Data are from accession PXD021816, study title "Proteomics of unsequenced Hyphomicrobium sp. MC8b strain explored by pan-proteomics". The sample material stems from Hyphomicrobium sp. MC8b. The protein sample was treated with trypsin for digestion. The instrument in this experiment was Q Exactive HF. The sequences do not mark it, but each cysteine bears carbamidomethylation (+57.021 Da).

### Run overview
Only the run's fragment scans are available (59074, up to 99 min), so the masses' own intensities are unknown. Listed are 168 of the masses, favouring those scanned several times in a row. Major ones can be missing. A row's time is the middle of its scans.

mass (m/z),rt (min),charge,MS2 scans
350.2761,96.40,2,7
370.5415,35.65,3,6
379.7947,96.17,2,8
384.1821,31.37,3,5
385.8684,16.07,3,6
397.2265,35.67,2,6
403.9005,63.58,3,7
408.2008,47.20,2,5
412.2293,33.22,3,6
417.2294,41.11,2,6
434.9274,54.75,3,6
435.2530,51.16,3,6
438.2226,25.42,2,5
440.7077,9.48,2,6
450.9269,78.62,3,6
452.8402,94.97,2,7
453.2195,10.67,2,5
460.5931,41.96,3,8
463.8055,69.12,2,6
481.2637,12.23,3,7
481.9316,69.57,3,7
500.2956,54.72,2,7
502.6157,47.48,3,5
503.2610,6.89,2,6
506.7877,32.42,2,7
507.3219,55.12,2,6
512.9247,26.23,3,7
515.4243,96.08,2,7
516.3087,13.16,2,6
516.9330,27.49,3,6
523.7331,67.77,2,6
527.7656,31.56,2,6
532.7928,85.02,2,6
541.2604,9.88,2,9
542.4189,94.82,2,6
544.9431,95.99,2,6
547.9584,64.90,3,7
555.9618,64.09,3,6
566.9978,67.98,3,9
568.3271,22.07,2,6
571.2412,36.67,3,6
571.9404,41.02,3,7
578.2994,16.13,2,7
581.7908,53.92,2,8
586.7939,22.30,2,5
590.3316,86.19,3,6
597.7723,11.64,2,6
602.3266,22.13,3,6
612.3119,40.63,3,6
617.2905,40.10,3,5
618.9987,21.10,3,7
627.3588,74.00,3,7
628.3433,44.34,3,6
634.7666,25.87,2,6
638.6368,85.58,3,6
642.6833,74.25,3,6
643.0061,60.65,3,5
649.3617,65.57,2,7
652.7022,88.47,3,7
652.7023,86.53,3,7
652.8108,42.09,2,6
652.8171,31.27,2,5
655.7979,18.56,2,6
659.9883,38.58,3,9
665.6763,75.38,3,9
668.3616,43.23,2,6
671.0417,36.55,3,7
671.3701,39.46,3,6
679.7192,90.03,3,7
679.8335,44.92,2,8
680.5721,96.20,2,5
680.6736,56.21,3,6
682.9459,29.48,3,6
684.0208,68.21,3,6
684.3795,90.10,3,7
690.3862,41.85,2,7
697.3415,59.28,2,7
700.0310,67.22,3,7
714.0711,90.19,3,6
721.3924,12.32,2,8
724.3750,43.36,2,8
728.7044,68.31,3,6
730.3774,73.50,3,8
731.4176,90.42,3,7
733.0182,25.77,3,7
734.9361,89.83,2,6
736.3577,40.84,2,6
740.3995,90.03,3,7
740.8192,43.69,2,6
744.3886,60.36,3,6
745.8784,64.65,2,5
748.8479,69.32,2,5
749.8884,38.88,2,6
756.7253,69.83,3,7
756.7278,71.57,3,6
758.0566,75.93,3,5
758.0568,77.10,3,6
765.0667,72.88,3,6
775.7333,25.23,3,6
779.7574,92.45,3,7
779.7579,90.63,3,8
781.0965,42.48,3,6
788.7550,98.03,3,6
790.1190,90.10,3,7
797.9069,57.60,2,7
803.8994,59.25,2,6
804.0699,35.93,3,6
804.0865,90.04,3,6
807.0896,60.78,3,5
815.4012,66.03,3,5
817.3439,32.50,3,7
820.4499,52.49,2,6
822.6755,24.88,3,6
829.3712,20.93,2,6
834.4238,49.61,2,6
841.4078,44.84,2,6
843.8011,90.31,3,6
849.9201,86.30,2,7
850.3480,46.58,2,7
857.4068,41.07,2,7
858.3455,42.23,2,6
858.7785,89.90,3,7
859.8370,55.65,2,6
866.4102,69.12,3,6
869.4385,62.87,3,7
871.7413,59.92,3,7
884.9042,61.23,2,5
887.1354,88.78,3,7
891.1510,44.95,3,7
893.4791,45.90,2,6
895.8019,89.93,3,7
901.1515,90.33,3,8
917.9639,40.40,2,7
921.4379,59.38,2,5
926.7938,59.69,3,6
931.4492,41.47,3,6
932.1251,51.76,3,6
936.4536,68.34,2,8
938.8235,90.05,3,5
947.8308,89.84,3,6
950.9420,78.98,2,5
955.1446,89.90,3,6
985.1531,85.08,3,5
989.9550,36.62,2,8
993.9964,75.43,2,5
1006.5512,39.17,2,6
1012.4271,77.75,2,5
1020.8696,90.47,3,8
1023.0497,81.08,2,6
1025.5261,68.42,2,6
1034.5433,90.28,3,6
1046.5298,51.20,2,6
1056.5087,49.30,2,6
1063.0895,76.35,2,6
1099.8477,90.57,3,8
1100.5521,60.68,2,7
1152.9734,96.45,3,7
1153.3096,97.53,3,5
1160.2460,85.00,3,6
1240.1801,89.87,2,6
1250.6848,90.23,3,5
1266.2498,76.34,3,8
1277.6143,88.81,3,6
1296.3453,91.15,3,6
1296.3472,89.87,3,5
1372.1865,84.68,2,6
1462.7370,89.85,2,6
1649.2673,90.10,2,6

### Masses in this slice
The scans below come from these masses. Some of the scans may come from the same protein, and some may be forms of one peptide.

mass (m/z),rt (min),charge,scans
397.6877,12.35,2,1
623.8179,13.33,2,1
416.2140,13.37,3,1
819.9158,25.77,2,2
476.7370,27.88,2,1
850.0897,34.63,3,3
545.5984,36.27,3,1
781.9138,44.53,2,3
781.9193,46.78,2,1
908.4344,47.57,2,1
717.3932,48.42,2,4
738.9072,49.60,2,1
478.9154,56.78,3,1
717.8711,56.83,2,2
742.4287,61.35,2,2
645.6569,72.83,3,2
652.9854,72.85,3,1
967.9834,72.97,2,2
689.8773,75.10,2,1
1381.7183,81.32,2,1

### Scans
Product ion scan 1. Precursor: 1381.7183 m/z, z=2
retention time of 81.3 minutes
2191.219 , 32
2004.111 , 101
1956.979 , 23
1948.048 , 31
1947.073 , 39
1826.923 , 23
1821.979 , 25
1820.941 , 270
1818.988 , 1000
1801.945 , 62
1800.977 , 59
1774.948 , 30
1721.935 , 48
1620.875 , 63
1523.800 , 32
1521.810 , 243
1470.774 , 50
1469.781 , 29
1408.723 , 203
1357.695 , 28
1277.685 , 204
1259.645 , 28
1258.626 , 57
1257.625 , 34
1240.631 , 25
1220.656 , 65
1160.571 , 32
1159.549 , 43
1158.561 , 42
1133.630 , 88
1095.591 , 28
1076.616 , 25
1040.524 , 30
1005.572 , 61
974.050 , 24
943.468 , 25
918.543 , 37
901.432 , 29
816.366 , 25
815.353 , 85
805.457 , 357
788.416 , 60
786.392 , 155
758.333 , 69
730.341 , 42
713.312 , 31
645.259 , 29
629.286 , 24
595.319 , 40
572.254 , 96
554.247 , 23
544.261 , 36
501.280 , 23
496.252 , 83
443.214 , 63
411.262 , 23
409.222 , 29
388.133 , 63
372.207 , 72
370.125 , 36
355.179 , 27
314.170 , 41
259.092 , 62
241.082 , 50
Best candidate: ALEEEWGKPAVLM[Oxidation]GSGASIPIVTSFR at M+1
Reliability: 90%
Peak identities: 409.222 [y3]; 1721.935 [y17]; 1818.988 [y18]; 1947.073 [y19]; 974.050 [y19^2]; 2004.111 [y20]; 1095.591 [y21^2]; 314.170 [b3]; 443.214 [b4]; 572.254 [b5]; 758.333 [b6]; 815.353 [b7]; 943.468 [b8]; 1040.524 [b9]; 1800.977 [y18-H2O]; 1801.945 [y18-NH3]; 554.247 [b5-H2O]; 544.261 [a5]; 730.341 [a6]; 370.125 [int EEE-H2O]; 372.207 [int WGK]; 388.133 [int EEE]; 411.262 [int SIPI]

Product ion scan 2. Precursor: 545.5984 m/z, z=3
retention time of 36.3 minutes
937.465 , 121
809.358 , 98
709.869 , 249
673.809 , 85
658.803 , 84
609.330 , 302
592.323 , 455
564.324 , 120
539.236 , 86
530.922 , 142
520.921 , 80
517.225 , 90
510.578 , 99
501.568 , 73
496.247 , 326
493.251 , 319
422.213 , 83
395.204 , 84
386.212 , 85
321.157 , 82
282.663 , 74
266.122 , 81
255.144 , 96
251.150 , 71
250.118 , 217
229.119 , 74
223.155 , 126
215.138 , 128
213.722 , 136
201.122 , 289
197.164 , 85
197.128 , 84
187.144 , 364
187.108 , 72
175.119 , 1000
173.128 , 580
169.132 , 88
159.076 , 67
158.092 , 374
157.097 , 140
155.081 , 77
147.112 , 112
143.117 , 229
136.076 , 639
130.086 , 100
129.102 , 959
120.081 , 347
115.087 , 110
Best candidate: unassigned

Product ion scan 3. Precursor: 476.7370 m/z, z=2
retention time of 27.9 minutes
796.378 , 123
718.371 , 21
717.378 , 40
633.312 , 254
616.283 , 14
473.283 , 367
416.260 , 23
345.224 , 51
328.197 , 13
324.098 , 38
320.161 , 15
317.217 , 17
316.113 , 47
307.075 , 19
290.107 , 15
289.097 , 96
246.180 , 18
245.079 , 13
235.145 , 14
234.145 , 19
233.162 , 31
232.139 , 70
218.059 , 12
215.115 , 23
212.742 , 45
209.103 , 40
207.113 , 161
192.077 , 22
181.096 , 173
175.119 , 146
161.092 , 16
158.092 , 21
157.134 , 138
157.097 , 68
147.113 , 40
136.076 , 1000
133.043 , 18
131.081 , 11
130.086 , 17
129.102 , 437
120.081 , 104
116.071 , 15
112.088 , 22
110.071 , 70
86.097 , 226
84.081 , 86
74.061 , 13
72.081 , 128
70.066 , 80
Best candidate: GVYCGAIGR
Reliability: 99%
Source protein: Probable branched-chain-amino-acid aminotransferase (HYPDE_38178, N0BAM0, Hyphomicrobium denitrificans)
Peak identities: 175.119 [y1]; 232.139 [y2]; 345.224 [y3]; 416.260 [y4]; 473.283 [y5]; 633.312 [y6]; 796.378 [y7]; 157.097 [b2]; 320.161 [b3]; 158.092 [y1-NH3]; 215.115 [y2-NH3]; 328.197 [y3-NH3]; 616.283 [y6-NH3]; 129.102 [a2]; 218.059 [int CG]; 289.097 [int CGA]; 324.098 [int YC]; 72.081 [imm. V]; 86.097 [imm. L/I]; 112.088 [imm. R-NH3]; 133.043 [imm. C(cam)]; 136.076 [imm. Y]

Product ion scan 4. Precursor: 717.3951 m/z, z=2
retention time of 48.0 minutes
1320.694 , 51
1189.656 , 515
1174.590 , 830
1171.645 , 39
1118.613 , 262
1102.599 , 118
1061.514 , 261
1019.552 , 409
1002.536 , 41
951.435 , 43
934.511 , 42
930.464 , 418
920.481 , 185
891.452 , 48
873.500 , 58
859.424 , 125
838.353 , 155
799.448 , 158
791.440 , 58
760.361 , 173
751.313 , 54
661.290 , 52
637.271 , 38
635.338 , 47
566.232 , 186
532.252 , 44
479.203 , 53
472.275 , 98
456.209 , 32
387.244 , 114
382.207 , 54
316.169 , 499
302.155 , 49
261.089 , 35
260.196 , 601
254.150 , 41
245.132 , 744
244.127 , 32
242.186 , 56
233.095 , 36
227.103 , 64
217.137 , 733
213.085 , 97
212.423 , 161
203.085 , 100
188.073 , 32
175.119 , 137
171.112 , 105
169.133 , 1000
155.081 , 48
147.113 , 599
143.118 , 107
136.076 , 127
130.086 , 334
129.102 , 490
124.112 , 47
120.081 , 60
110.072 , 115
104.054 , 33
Best candidate: LMAVVERYPDIK
Reliability: 99%
Source protein: LemA family protein (HYPDE_41403, N0B8K9, Hyphomicrobium denitrificans)
Peak identities: 147.113 [y1]; 260.196 [y2]; 472.275 [y4]; 635.338 [y5]; 791.440 [y6]; 920.481 [y7]; 1019.552 [y8]; 1118.613 [y9]; 1189.656 [y10]; 1320.694 [y11]; 245.132 [b2]; 316.169 [b3]; 799.448 [b7]; 1174.590 [b10]; 129.102 [y1-H2O]; 130.086 [y1-NH3]; 242.186 [y2-H2O]; 1171.645 [y10-H2O]; 217.137 [a2]; 143.118 [int AV-CO]; 171.112 [int AV]; 203.085 [int MA]; 213.085 [int PD]; 302.155 [int MAV]; 532.252 [int RYPD]; 104.054 [imm. M]; 136.076 [imm. Y]

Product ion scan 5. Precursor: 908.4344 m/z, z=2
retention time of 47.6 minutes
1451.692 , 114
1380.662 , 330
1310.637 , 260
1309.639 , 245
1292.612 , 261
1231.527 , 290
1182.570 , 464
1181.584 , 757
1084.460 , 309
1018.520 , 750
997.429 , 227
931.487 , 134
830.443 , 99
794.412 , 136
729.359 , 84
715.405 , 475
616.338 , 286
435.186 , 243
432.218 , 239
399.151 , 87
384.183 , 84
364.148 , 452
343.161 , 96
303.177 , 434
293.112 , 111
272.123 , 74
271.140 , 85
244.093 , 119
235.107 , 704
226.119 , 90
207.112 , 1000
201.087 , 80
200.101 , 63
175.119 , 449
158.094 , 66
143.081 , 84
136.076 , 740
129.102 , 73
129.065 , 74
Best candidate: AYEAAQYSTDVAIEQR at M+1
Reliability: 99%
Peak identities: 175.119 [y1]; 303.177 [y2]; 432.218 [y3]; 616.338 [y5]; 715.405 [y6]; 830.443 [y7]; 931.487 [y8]; 1018.520 [y9]; 1181.584 [y10]; 1309.639 [y11]; 1380.662 [y12]; 1451.692 [y13]; 235.107 [b2]; 364.148 [b3]; 435.186 [b4]; 158.094 [y1-NH3]; 1292.612 [y11-NH3]; 207.112 [a2]; 143.081 [int AA]; 200.101 [int AQ]; 201.087 [int EA]; 271.140 [int AAQ]; 272.123 [int EAA]; 293.112 [int YE]; 136.076 [imm. Y]; 1310.637 [y11 isotope]

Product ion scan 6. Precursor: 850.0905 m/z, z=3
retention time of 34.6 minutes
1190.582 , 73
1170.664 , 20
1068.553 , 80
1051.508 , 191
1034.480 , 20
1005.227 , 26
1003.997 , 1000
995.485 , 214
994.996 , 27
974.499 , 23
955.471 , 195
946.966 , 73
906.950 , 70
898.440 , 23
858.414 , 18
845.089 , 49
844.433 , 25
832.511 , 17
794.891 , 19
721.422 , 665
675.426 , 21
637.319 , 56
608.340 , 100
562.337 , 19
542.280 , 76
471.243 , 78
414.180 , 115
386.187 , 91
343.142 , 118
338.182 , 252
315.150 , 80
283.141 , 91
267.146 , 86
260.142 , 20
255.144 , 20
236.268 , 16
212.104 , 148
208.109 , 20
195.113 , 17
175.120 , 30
Best candidate: no confident match

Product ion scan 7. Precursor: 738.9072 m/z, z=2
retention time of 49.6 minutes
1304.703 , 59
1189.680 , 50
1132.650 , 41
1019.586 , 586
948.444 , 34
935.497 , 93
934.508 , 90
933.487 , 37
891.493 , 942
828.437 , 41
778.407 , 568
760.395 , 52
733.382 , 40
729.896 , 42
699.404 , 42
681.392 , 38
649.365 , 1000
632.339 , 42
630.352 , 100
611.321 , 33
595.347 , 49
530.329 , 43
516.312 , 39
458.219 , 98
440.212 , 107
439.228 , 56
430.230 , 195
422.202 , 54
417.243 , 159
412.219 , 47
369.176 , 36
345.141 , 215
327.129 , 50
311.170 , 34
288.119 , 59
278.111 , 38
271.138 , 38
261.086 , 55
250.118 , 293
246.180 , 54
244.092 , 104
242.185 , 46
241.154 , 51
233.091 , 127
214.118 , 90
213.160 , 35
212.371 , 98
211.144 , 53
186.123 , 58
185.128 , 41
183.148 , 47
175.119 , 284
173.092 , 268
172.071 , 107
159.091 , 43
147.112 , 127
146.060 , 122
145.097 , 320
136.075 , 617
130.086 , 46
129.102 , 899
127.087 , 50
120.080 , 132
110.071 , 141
Best candidate: unassigned

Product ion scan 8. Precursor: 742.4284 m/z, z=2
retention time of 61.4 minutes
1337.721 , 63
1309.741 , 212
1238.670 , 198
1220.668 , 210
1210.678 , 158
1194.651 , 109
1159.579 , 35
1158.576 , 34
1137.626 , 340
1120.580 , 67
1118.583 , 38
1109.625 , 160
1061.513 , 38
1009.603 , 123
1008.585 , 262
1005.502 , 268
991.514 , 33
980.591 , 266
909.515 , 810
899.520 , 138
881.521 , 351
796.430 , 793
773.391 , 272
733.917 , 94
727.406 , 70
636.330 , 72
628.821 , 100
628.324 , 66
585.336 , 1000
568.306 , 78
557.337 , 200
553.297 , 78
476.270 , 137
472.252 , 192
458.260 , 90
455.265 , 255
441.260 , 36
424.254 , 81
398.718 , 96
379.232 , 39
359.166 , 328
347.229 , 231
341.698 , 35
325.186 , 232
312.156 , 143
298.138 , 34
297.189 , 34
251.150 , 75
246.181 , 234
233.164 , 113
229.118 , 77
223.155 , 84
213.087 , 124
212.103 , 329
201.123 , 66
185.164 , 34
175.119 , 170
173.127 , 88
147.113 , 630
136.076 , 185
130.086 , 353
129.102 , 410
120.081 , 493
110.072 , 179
Best candidate: unknown

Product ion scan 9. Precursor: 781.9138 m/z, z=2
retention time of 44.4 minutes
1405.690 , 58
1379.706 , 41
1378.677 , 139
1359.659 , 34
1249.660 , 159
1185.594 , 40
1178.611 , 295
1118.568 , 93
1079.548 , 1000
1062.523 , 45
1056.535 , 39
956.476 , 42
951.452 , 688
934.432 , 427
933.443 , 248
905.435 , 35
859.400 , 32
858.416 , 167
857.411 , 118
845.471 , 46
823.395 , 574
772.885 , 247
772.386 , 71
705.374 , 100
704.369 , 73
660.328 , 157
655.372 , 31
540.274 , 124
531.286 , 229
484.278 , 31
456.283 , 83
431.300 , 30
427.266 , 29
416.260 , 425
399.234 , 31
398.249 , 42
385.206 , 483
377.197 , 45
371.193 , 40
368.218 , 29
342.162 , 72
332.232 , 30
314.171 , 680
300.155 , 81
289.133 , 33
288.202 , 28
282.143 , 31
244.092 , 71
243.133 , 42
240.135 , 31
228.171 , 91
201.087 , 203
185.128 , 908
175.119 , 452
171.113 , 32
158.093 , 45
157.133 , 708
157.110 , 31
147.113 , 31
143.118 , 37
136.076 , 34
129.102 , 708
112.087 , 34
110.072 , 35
Best candidate: ALEAVKQYEDQIR
Reliability: 99%
Source protein: Uncharacterized protein (HYPDE_33918, N0BD64, Hyphomicrobium denitrificans)
Peak identities: 175.119 [y1]; 288.202 [y2]; 416.260 [y3]; 531.286 [y4]; 660.328 [y5]; 823.395 [y6]; 951.452 [y7]; 1079.548 [y8]; 540.274 [y8^2]; 1178.611 [y9]; 1249.660 [y10]; 1378.677 [y11]; 185.128 [b2]; 314.171 [b3]; 385.206 [b4]; 484.278 [b5]; 157.110 [y1-H2O]; 158.093 [y1-NH3]; 398.249 [y3-H2O]; 399.234 [y3-NH3]; 933.443 [y7-H2O]; 934.432 [y7-NH3]; 1062.523 [y8-NH3]; 157.133 [a2]; 456.283 [a5]; 143.118 [int AV-CO]; 171.113 [int AV]; 201.087 [int EA]; 228.171 [int VK]; 243.133 [int LE]; 244.092 [int DQ]; 282.143 [int EAV-H2O]; 300.155 [int EAV]; 427.266 [int AVKQ]; 112.087 [imm. R-NH3]; 136.076 [imm. Y]

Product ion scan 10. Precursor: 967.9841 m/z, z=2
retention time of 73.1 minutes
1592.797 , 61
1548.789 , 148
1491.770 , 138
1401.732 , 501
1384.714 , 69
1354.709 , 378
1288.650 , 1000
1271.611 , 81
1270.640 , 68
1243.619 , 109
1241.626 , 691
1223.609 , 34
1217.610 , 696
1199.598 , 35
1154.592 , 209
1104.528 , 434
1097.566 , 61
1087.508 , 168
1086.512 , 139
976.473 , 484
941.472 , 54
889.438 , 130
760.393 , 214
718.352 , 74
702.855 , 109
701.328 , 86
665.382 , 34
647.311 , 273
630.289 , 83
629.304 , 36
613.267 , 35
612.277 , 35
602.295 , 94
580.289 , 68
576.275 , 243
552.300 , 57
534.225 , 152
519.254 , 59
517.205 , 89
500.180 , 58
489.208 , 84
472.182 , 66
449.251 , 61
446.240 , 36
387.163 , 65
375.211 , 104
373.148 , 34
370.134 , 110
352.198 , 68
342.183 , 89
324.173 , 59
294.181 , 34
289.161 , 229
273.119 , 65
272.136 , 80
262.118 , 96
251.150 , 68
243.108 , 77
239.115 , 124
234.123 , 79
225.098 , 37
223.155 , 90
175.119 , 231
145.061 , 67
Best candidate: SGQNFLALQSELAGTENR
Reliability: 99%
Source protein: LemA family protein (HYPDE_41403, N0B8K9, Hyphomicrobium denitrificans)
Peak identities: 175.119 [y1]; 289.161 [y2]; 519.254 [y4]; 576.275 [y5]; 760.393 [y7]; 889.438 [y8]; 976.473 [y9]; 1104.528 [y10]; 1217.610 [y11]; 1401.732 [y13]; 1548.789 [y14]; 145.061 [b2]; 273.119 [b3]; 387.163 [b4]; 534.225 [b5]; 647.311 [b6]; 718.352 [b7]; 1288.650 [b12]; 272.136 [y2-NH3]; 1086.512 [y10-H2O]; 1087.508 [y10-NH3]; 1199.598 [y11-H2O]; 1384.714 [y13-NH3]; 370.134 [b4-NH3]; 517.205 [b5-NH3]; 629.304 [b6-H2O]; 630.289 [b6-NH3]; 701.328 [b7-NH3]; 941.472 [b9-H2O]; 1270.640 [b12-H2O]; 1271.611 [b12-NH3]; 234.123 [int NF-CO]; 243.108 [int QN]; 262.118 [int NF]; 446.240 [int NFLA]

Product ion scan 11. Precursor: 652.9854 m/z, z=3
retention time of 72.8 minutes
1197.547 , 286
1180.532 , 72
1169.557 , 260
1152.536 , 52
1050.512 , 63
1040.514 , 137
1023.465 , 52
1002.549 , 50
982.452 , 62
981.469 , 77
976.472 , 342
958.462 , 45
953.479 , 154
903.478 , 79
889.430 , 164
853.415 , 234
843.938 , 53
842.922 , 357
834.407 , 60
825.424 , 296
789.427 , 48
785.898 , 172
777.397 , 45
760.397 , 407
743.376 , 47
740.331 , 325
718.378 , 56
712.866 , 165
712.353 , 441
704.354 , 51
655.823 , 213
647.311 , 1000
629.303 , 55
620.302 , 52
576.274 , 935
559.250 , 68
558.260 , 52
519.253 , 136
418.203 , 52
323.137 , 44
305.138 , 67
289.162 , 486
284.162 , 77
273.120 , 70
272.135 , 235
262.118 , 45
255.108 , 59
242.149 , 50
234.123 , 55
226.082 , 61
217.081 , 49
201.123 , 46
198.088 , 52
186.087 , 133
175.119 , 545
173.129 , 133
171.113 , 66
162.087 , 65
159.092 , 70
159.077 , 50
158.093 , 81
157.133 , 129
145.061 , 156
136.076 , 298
Best candidate: no peptide assigned

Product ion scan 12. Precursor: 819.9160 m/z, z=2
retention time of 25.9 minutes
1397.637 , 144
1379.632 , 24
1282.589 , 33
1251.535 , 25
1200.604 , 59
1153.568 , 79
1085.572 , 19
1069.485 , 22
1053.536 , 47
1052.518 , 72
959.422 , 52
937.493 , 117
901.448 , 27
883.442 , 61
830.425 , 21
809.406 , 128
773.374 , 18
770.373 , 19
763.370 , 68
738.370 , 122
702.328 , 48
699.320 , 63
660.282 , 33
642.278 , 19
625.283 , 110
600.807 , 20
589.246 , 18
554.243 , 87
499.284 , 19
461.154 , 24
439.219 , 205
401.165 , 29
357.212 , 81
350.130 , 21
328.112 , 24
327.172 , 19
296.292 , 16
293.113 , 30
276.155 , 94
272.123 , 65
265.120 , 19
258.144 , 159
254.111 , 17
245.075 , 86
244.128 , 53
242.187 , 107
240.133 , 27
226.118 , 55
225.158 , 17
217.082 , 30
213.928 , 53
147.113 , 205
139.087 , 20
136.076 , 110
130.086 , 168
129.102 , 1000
Best candidate: LKDETDKALAN[Deamidated]YEK
Reliability: 99%
Source protein: ATP synthase subunit b (atpF, N0B6N8, Hyphomicrobium denitrificans)
Peak identities: 147.113 [y1]; 276.155 [y2]; 439.219 [y3]; 554.243 [y4]; 625.283 [y5]; 738.370 [y6]; 809.406 [y7]; 937.493 [y8]; 1052.518 [y9]; 1153.568 [y10]; 1397.637 [y12]; 699.320 [y12^2]; 763.370 [y13^2]; 242.187 [b2]; 357.212 [b3]; 702.328 [b6]; 830.425 [b7]; 901.448 [b8]; 1085.572 [b10]; 1200.604 [b11]; 600.807 [b11^2]; 129.102 [y1-H2O]; 130.086 [y1-NH3]; 258.144 [y2-H2O]; 1379.632 [y12-H2O]; 225.158 [b2-NH3]; 883.442 [b8-H2O]; 217.082 [int TD]; 244.128 [int KD]; 245.075 [int DE]; 265.120 [int YE-CO]; 293.113 [int YE]; 350.130 [int AN[Deamidated]Y]; 136.076 [imm. Y]

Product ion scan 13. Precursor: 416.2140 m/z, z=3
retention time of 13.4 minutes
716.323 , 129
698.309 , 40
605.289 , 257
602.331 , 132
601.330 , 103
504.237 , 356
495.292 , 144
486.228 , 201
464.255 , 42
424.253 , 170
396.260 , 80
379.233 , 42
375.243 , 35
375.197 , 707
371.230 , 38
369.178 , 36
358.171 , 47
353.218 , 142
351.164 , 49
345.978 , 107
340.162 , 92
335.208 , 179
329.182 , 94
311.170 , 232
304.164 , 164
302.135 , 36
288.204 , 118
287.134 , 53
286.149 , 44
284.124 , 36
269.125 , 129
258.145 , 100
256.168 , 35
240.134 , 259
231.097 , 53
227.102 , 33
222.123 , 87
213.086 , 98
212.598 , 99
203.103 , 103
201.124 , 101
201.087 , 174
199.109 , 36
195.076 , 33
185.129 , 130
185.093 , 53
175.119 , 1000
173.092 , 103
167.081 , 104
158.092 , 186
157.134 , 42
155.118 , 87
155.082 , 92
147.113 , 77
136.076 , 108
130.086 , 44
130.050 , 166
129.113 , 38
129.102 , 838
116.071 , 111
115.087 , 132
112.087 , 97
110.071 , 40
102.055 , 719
Best candidate: EKLAAETEAER
Reliability: 99%
Source protein: ATP synthase subunit b (atpF, N0B6N8, Hyphomicrobium denitrificans)
Peak identities: 175.119 [y1]; 304.164 [y2]; 375.197 [y3]; 504.237 [y4]; 605.289 [y5]; 258.145 [b2]; 371.230 [b3]; 158.092 [y1-NH3]; 286.149 [y2-H2O]; 287.134 [y2-NH3]; 358.171 [y3-NH3]; 486.228 [y4-H2O]; 716.323 [y6-H2O]; 240.134 [b2-H2O]; 353.218 [b3-H2O]; 424.253 [b4-H2O]; 495.292 [b5-H2O]; 102.055 [a1]; 157.134 [int LA-CO]; 173.092 [int AE-CO]; 185.129 [int LA]; 201.087 [int AE]; 203.103 [int ET-CO]; 213.086 [int ET-H2O]; 231.097 [int ET]; 256.168 [int LAA]; 284.124 [int AET-H2O]; 302.135 [int AET]; 112.087 [imm. R-NH3]; 129.113 [imm. R]

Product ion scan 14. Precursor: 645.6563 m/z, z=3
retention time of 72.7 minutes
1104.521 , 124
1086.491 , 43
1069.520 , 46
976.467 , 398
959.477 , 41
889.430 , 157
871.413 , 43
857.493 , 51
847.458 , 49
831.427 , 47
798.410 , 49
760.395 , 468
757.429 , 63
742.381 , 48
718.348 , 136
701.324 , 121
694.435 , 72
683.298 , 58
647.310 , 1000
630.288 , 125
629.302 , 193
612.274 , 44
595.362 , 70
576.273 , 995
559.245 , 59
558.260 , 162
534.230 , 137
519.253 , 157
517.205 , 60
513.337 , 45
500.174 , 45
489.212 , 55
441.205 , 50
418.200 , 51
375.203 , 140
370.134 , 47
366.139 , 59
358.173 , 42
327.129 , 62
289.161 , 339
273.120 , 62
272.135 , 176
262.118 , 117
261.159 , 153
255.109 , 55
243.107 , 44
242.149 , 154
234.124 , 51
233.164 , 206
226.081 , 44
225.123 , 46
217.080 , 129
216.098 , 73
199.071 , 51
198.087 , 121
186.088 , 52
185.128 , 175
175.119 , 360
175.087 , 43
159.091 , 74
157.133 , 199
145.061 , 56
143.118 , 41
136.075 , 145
The same neutral mass as scan 10, in a different charge state and at about the same time. Shared peaks include that scan's y1, y2, y4, y5, y7, y8, y9 and y10.
Best candidate: SGQNFLALQSELAGTENR
Reliability: 99%
Source protein: LemA family protein (HYPDE_41403, N0B8K9, Hyphomicrobium denitrificans)
Peak identities: 175.119 [y1]; 289.161 [y2]; 418.200 [y3]; 519.253 [y4]; 576.273 [y5]; 760.395 [y7]; 889.430 [y8]; 976.467 [y9]; 1104.521 [y10]; 145.061 [b2]; 273.120 [b3]; 534.230 [b5]; 647.310 [b6]; 718.348 [b7]; 831.427 [b8]; 959.477 [b9]; 272.135 [y2-NH3]; 558.260 [y5-H2O]; 559.245 [y5-NH3]; 742.381 [y7-H2O]; 871.413 [y8-H2O]; 255.109 [b3-H2O]; 370.134 [b4-NH3]; 517.205 [b5-NH3]; 629.302 [b6-H2O]; 630.288 [b6-NH3]; 701.324 [b7-NH3]; 157.133 [int LA-CO]; 185.128 [int LA]; 186.088 [int GQ]; 198.087 [int QS-H2O]; 199.071 [int SE-H2O]; 216.098 [int QS]; 217.080 [int SE]; 233.164 [int FL-CO]; 234.124 [int NF-CO]; 242.149 [int LQ]; 243.107 [int QN]; 261.159 [int FL]; 262.118 [int NF]; 375.203 [int NFL]

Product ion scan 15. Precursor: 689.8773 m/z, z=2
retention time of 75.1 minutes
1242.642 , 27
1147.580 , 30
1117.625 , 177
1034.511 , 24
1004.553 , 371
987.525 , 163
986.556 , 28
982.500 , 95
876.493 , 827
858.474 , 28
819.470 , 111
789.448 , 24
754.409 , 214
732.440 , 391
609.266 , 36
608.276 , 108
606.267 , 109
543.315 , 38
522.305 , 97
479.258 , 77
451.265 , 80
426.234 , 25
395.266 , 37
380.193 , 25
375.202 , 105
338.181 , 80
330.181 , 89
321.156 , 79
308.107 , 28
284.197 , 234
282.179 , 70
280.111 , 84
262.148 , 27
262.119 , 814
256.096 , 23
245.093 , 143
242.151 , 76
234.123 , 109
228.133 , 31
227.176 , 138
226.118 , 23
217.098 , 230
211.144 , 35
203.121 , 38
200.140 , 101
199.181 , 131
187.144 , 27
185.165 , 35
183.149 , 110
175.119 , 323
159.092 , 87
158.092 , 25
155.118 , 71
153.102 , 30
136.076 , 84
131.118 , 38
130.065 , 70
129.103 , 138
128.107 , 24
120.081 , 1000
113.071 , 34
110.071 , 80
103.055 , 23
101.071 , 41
Best candidate: FNLQGSPLALYR
Reliability: 99%
Source protein: Probable branched-chain-amino-acid aminotransferase (HYPDE_38178, N0BAM0, Hyphomicrobium denitrificans)
Peak identities: 175.119 [y1]; 338.181 [y2]; 451.265 [y3]; 522.305 [y4]; 732.440 [y6]; 819.470 [y7]; 876.493 [y8]; 1004.553 [y9]; 1117.625 [y10]; 262.119 [b2]; 375.202 [b3]; 158.092 [y1-NH3]; 321.156 [y2-NH3]; 858.474 [y8-H2O]; 987.525 [y9-NH3]; 245.093 [b2-NH3]; 234.123 [a2]; 183.149 [int PL-CO]; 200.140 [int NL-CO]; 211.144 [int PL]; 228.133 [int NL]; 242.151 [int LQ]; 282.179 [int PLA]; 395.266 [int PLAL]; 101.071 [imm. Q]; 120.081 [imm. F]; 136.076 [imm. Y]

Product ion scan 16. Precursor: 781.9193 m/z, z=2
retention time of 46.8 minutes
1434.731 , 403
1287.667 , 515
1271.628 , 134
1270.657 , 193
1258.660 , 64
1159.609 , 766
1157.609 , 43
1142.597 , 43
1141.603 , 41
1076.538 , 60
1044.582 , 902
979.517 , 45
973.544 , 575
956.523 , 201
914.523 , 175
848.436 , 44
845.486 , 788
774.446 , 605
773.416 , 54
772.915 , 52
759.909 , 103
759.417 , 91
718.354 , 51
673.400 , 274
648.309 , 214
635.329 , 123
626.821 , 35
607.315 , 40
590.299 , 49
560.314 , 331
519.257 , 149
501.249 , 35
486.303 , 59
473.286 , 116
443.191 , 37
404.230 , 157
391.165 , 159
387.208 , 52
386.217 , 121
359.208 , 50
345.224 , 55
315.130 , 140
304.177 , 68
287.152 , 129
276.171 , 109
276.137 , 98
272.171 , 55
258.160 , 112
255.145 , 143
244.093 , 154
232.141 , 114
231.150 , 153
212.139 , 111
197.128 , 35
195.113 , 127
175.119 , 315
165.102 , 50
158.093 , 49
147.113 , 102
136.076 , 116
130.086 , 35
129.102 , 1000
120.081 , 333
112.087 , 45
Best candidate: KFQDAQATLSGALGR
Reliability: 99%
Source protein: a variant or close relative of LemA family protein (HYPDE_41403, N0B8K9, Hyphomicrobium denitrificans)
Peak identities: 175.119 [y1]; 232.141 [y2]; 345.224 [y3]; 473.286 [y5]; 560.314 [y6]; 673.400 [y7]; 774.446 [y8]; 845.486 [y9]; 973.544 [y10]; 1044.582 [y11]; 1159.609 [y12]; 1287.667 [y13]; 1434.731 [y14]; 276.171 [b2]; 404.230 [b3]; 519.257 [b4]; 590.299 [b5]; 718.354 [b6]; 158.093 [y1-NH3]; 956.523 [y10-NH3]; 1141.603 [y12-H2O]; 635.329 [y13-H2O^2]; 258.160 [b2-H2O]; 386.217 [b3-H2O]; 501.249 [b4-H2O]; 772.915 [precursor-H2O^2]; 244.093 [int QD]; 276.137 [int FQ]; 315.130 [int QDA]; 391.165 [int FQD]; 443.191 [int QDAQ]; 112.087 [imm. R-NH3]; 120.081 [imm. F]; 773.416 [precursor-H2O^2 isotope]; 1142.597 [y12-H2O isotope]

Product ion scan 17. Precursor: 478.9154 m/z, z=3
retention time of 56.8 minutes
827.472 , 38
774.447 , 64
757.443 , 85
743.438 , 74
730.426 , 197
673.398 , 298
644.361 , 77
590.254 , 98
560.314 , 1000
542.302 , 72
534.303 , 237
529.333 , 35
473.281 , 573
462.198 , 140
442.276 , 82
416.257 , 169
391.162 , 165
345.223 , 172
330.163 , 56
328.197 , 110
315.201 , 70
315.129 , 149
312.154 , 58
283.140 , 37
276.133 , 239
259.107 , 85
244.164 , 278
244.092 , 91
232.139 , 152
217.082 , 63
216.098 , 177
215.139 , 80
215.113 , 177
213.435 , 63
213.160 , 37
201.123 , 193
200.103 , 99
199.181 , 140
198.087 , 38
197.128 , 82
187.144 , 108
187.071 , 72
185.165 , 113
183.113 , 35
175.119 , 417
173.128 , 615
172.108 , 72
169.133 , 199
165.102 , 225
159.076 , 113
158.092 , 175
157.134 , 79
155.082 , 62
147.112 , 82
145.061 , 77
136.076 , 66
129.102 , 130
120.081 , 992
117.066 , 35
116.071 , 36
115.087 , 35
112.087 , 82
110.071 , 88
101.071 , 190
Against scan 16, the neutral mass is about 128.10 Da lighter. Recurring here: scan 16's y1, y2, y3, y5, y6, y7 and y8. Shifted by that mass: that scan's b3 to 276.133 (b2 here), b4 to 391.162 (b3 here), b5 to 462.198 (b4 here), b6 to 590.254 (b5 here).
Best candidate: FQDAQATLSGALGR
Reliability: 99%
Source protein: a variant or close relative of LemA family protein (HYPDE_41403, N0B8K9, Hyphomicrobium denitrificans)
Peak identities: 175.119 [y1]; 232.139 [y2]; 345.223 [y3]; 416.257 [y4]; 473.281 [y5]; 560.314 [y6]; 673.398 [y7]; 774.447 [y8]; 276.133 [b2]; 391.162 [b3]; 462.198 [b4]; 590.254 [b5]; 158.092 [y1-NH3]; 215.113 [y2-NH3]; 328.197 [y3-NH3]; 542.302 [y6-H2O]; 827.472 [y9-H2O]; 259.107 [b2-NH3]; 117.066 [int SG-CO]; 145.061 [int SG]; 159.076 [int DA-CO]; 172.108 [int AQ-CO]; 173.128 [int LS-CO]; 183.113 [int LS-H2O]; 187.071 [int DA]; 187.144 [int TL-CO]; 197.128 [int TL-H2O]; 198.087 [int SGA-H2O]; 200.103 [int AQ]; 201.123 [int LS]; 215.139 [int TL]; 216.098 [int SGA]; 244.092 [int QD]; 315.129 [int QDA]; 101.071 [imm. Q]; 112.087 [imm. R-NH3]; 120.081 [imm. F]

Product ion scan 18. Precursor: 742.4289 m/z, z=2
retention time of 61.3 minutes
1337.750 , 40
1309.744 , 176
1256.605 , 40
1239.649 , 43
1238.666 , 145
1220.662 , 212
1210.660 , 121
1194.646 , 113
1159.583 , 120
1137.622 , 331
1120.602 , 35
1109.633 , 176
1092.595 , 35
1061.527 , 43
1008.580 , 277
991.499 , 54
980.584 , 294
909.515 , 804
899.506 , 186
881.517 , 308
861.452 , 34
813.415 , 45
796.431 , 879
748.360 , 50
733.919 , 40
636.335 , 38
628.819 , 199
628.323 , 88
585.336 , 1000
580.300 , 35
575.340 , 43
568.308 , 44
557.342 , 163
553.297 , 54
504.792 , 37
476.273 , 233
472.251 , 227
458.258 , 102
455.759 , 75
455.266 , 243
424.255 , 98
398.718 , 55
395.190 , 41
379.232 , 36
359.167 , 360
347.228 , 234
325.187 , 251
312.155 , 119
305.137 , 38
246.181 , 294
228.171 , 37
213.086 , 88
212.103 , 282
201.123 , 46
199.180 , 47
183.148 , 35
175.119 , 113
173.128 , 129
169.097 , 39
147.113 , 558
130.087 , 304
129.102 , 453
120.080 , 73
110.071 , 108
Best candidate: no peptide assigned

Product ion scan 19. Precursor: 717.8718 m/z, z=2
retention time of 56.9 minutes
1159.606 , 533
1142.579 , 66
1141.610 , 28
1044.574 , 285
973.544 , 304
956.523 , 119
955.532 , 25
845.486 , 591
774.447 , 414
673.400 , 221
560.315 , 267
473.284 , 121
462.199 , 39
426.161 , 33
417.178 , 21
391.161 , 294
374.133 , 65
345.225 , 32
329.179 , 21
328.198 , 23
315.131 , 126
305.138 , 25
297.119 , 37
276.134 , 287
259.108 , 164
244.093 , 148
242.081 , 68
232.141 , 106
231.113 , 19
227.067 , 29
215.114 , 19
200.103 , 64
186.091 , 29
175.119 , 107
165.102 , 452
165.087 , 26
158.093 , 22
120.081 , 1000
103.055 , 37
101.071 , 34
Same neutral mass as scan 17, in a different charge state and at about the same time. Shared peaks include scan 17's b4, y1, y2, y3, y5, y6, y7 and y8.
Best candidate: FQDAQATLSGALGR
Reliability: 99%
Source protein: a variant or close relative of LemA family protein (HYPDE_41403, N0B8K9, Hyphomicrobium denitrificans)
Peak identities: 175.119 [y1]; 232.141 [y2]; 345.225 [y3]; 473.284 [y5]; 560.315 [y6]; 673.400 [y7]; 774.447 [y8]; 845.486 [y9]; 973.544 [y10]; 1044.574 [y11]; 1159.606 [y12]; 276.134 [b2]; 391.161 [b3]; 462.199 [b4]; 158.093 [y1-NH3]; 215.114 [y2-NH3]; 328.198 [y3-NH3]; 955.532 [y10-H2O]; 956.523 [y10-NH3]; 1142.579 [y12-NH3]; 259.108 [b2-NH3]; 374.133 [b3-NH3]; 200.103 [int AQ]; 244.093 [int QD]; 315.131 [int QDA]; 329.179 [int LSGA]; 101.071 [imm. Q]; 120.081 [imm. F]

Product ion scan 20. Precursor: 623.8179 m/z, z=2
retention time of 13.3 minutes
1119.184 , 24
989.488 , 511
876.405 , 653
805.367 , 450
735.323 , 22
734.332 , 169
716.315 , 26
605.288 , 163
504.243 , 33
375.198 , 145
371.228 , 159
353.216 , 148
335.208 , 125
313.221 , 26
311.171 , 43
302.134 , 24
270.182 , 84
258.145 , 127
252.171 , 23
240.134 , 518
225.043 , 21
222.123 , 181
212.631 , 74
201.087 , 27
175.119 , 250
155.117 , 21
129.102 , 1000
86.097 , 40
The same neutral mass as scan 13, at another charge and at about the same time. The peaks in common include scan 13's b2, b3, y1, y3, y4 and y5.
Best candidate: EKLAAETEAER
Reliability: 99%
Source protein: ATP synthase subunit b (atpF, N0B6N8, Hyphomicrobium denitrificans)
Peak identities: 175.119 [y1]; 375.198 [y3]; 504.243 [y4]; 605.288 [y5]; 734.332 [y6]; 805.367 [y7]; 876.405 [y8]; 989.488 [y9]; 258.145 [b2]; 371.228 [b3]; 716.315 [y6-H2O]; 240.134 [b2-H2O]; 353.216 [b3-H2O]; 201.087 [int AE]; 302.134 [int AET]; 313.221 [int KLA]; 86.097 [imm. L/I]

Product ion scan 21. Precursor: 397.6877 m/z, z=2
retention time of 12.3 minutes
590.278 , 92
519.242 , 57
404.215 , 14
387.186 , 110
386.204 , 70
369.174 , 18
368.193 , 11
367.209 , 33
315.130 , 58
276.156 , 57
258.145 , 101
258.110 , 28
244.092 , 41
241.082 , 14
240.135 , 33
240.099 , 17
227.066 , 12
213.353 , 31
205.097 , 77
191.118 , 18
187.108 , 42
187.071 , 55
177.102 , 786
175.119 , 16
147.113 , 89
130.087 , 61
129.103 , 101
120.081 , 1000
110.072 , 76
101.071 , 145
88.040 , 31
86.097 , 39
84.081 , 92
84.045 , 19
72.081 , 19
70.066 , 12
Best candidate: GFADQEK
Reliability: 99%
Source protein: LemA family protein (HYPDE_41403, N0B8K9, Hyphomicrobium denitrificans)
Peak identities: 147.113 [y1]; 276.156 [y2]; 404.215 [y3]; 519.242 [y4]; 590.278 [y5]; 369.174 [y6^2]; 205.097 [b2]; 129.103 [y1-H2O]; 130.087 [y1-NH3]; 258.145 [y2-H2O]; 386.204 [y3-H2O]; 387.186 [y3-NH3]; 177.102 [a2]; 187.071 [int AD]; 240.099 [int QE-H2O]; 244.092 [int DQ]; 258.110 [int QE]; 315.130 [int ADQ]; 84.045 [imm. E-H2O]; 84.081 [imm. K-NH3]; 88.040 [imm. D]; 101.071 [imm. Q]; 120.081 [imm. F]

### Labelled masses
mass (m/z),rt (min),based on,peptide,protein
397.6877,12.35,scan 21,GFADQEK,LemA family protein (N0B8K9)
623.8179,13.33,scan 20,EKLAAETEAER,atpF
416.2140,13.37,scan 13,EKLAAETEAER,atpF
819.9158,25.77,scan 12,LKDETDKALAN[Deamidated]YEK,atpF
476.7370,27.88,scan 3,GVYCGAIGR,Probable branched-chain-amino-acid aminotransferase (N0BAM0)
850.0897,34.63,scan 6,unassigned,-
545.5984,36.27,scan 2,unassigned,-
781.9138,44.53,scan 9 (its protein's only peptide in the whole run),ALEAVKQYEDQIR,Uncharacterized protein (N0BD64) (rests on one peptide)
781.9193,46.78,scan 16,KFQDAQATLSGALGR,a variant or close relative of LemA family protein (N0B8K9)
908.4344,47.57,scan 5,AYEAAQYSTDVAIEQR at M+1,-
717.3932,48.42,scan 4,LMAVVERYPDIK,LemA family protein (N0B8K9)
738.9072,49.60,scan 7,unassigned,-
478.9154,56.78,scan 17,FQDAQATLSGALGR,a variant or close relative of LemA family protein (N0B8K9)
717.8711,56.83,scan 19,FQDAQATLSGALGR,a variant or close relative of LemA family protein (N0B8K9)
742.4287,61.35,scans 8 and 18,unassigned,-
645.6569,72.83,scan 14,SGQNFLALQSELAGTENR,LemA family protein (N0B8K9)
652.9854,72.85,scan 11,unassigned,-
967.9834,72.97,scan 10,SGQNFLALQSELAGTENR,LemA family protein (N0B8K9)
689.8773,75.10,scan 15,FNLQGSPLALYR,Probable branched-chain-amino-acid aminotransferase (N0BAM0)
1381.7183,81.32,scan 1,ALEEEWGKPAVLM[Oxidation]GSGASIPIVTSFR at M+1,-

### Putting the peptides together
- Scans 3 and 15: 2 peptides of Probable branched-chain-amino-acid aminotransferase (HYPDE_38178, N0BAM0, Hyphomicrobium denitrificans). These scans cover residues 180-191 and 348-356 of its 633 residues.
- Scans 4, 10, 14, 16, 17, 19 and 21: 5 peptides of LemA family protein (HYPDE_41403, N0B8K9, Hyphomicrobium denitrificans) or of its close relatives.
- Scans 12, 13 and 20: 2 peptides of ATP synthase subunit b (atpF, N0B6N8, Hyphomicrobium denitrificans). These scans cover residues 80-93 and 111-121 of its 185 residues.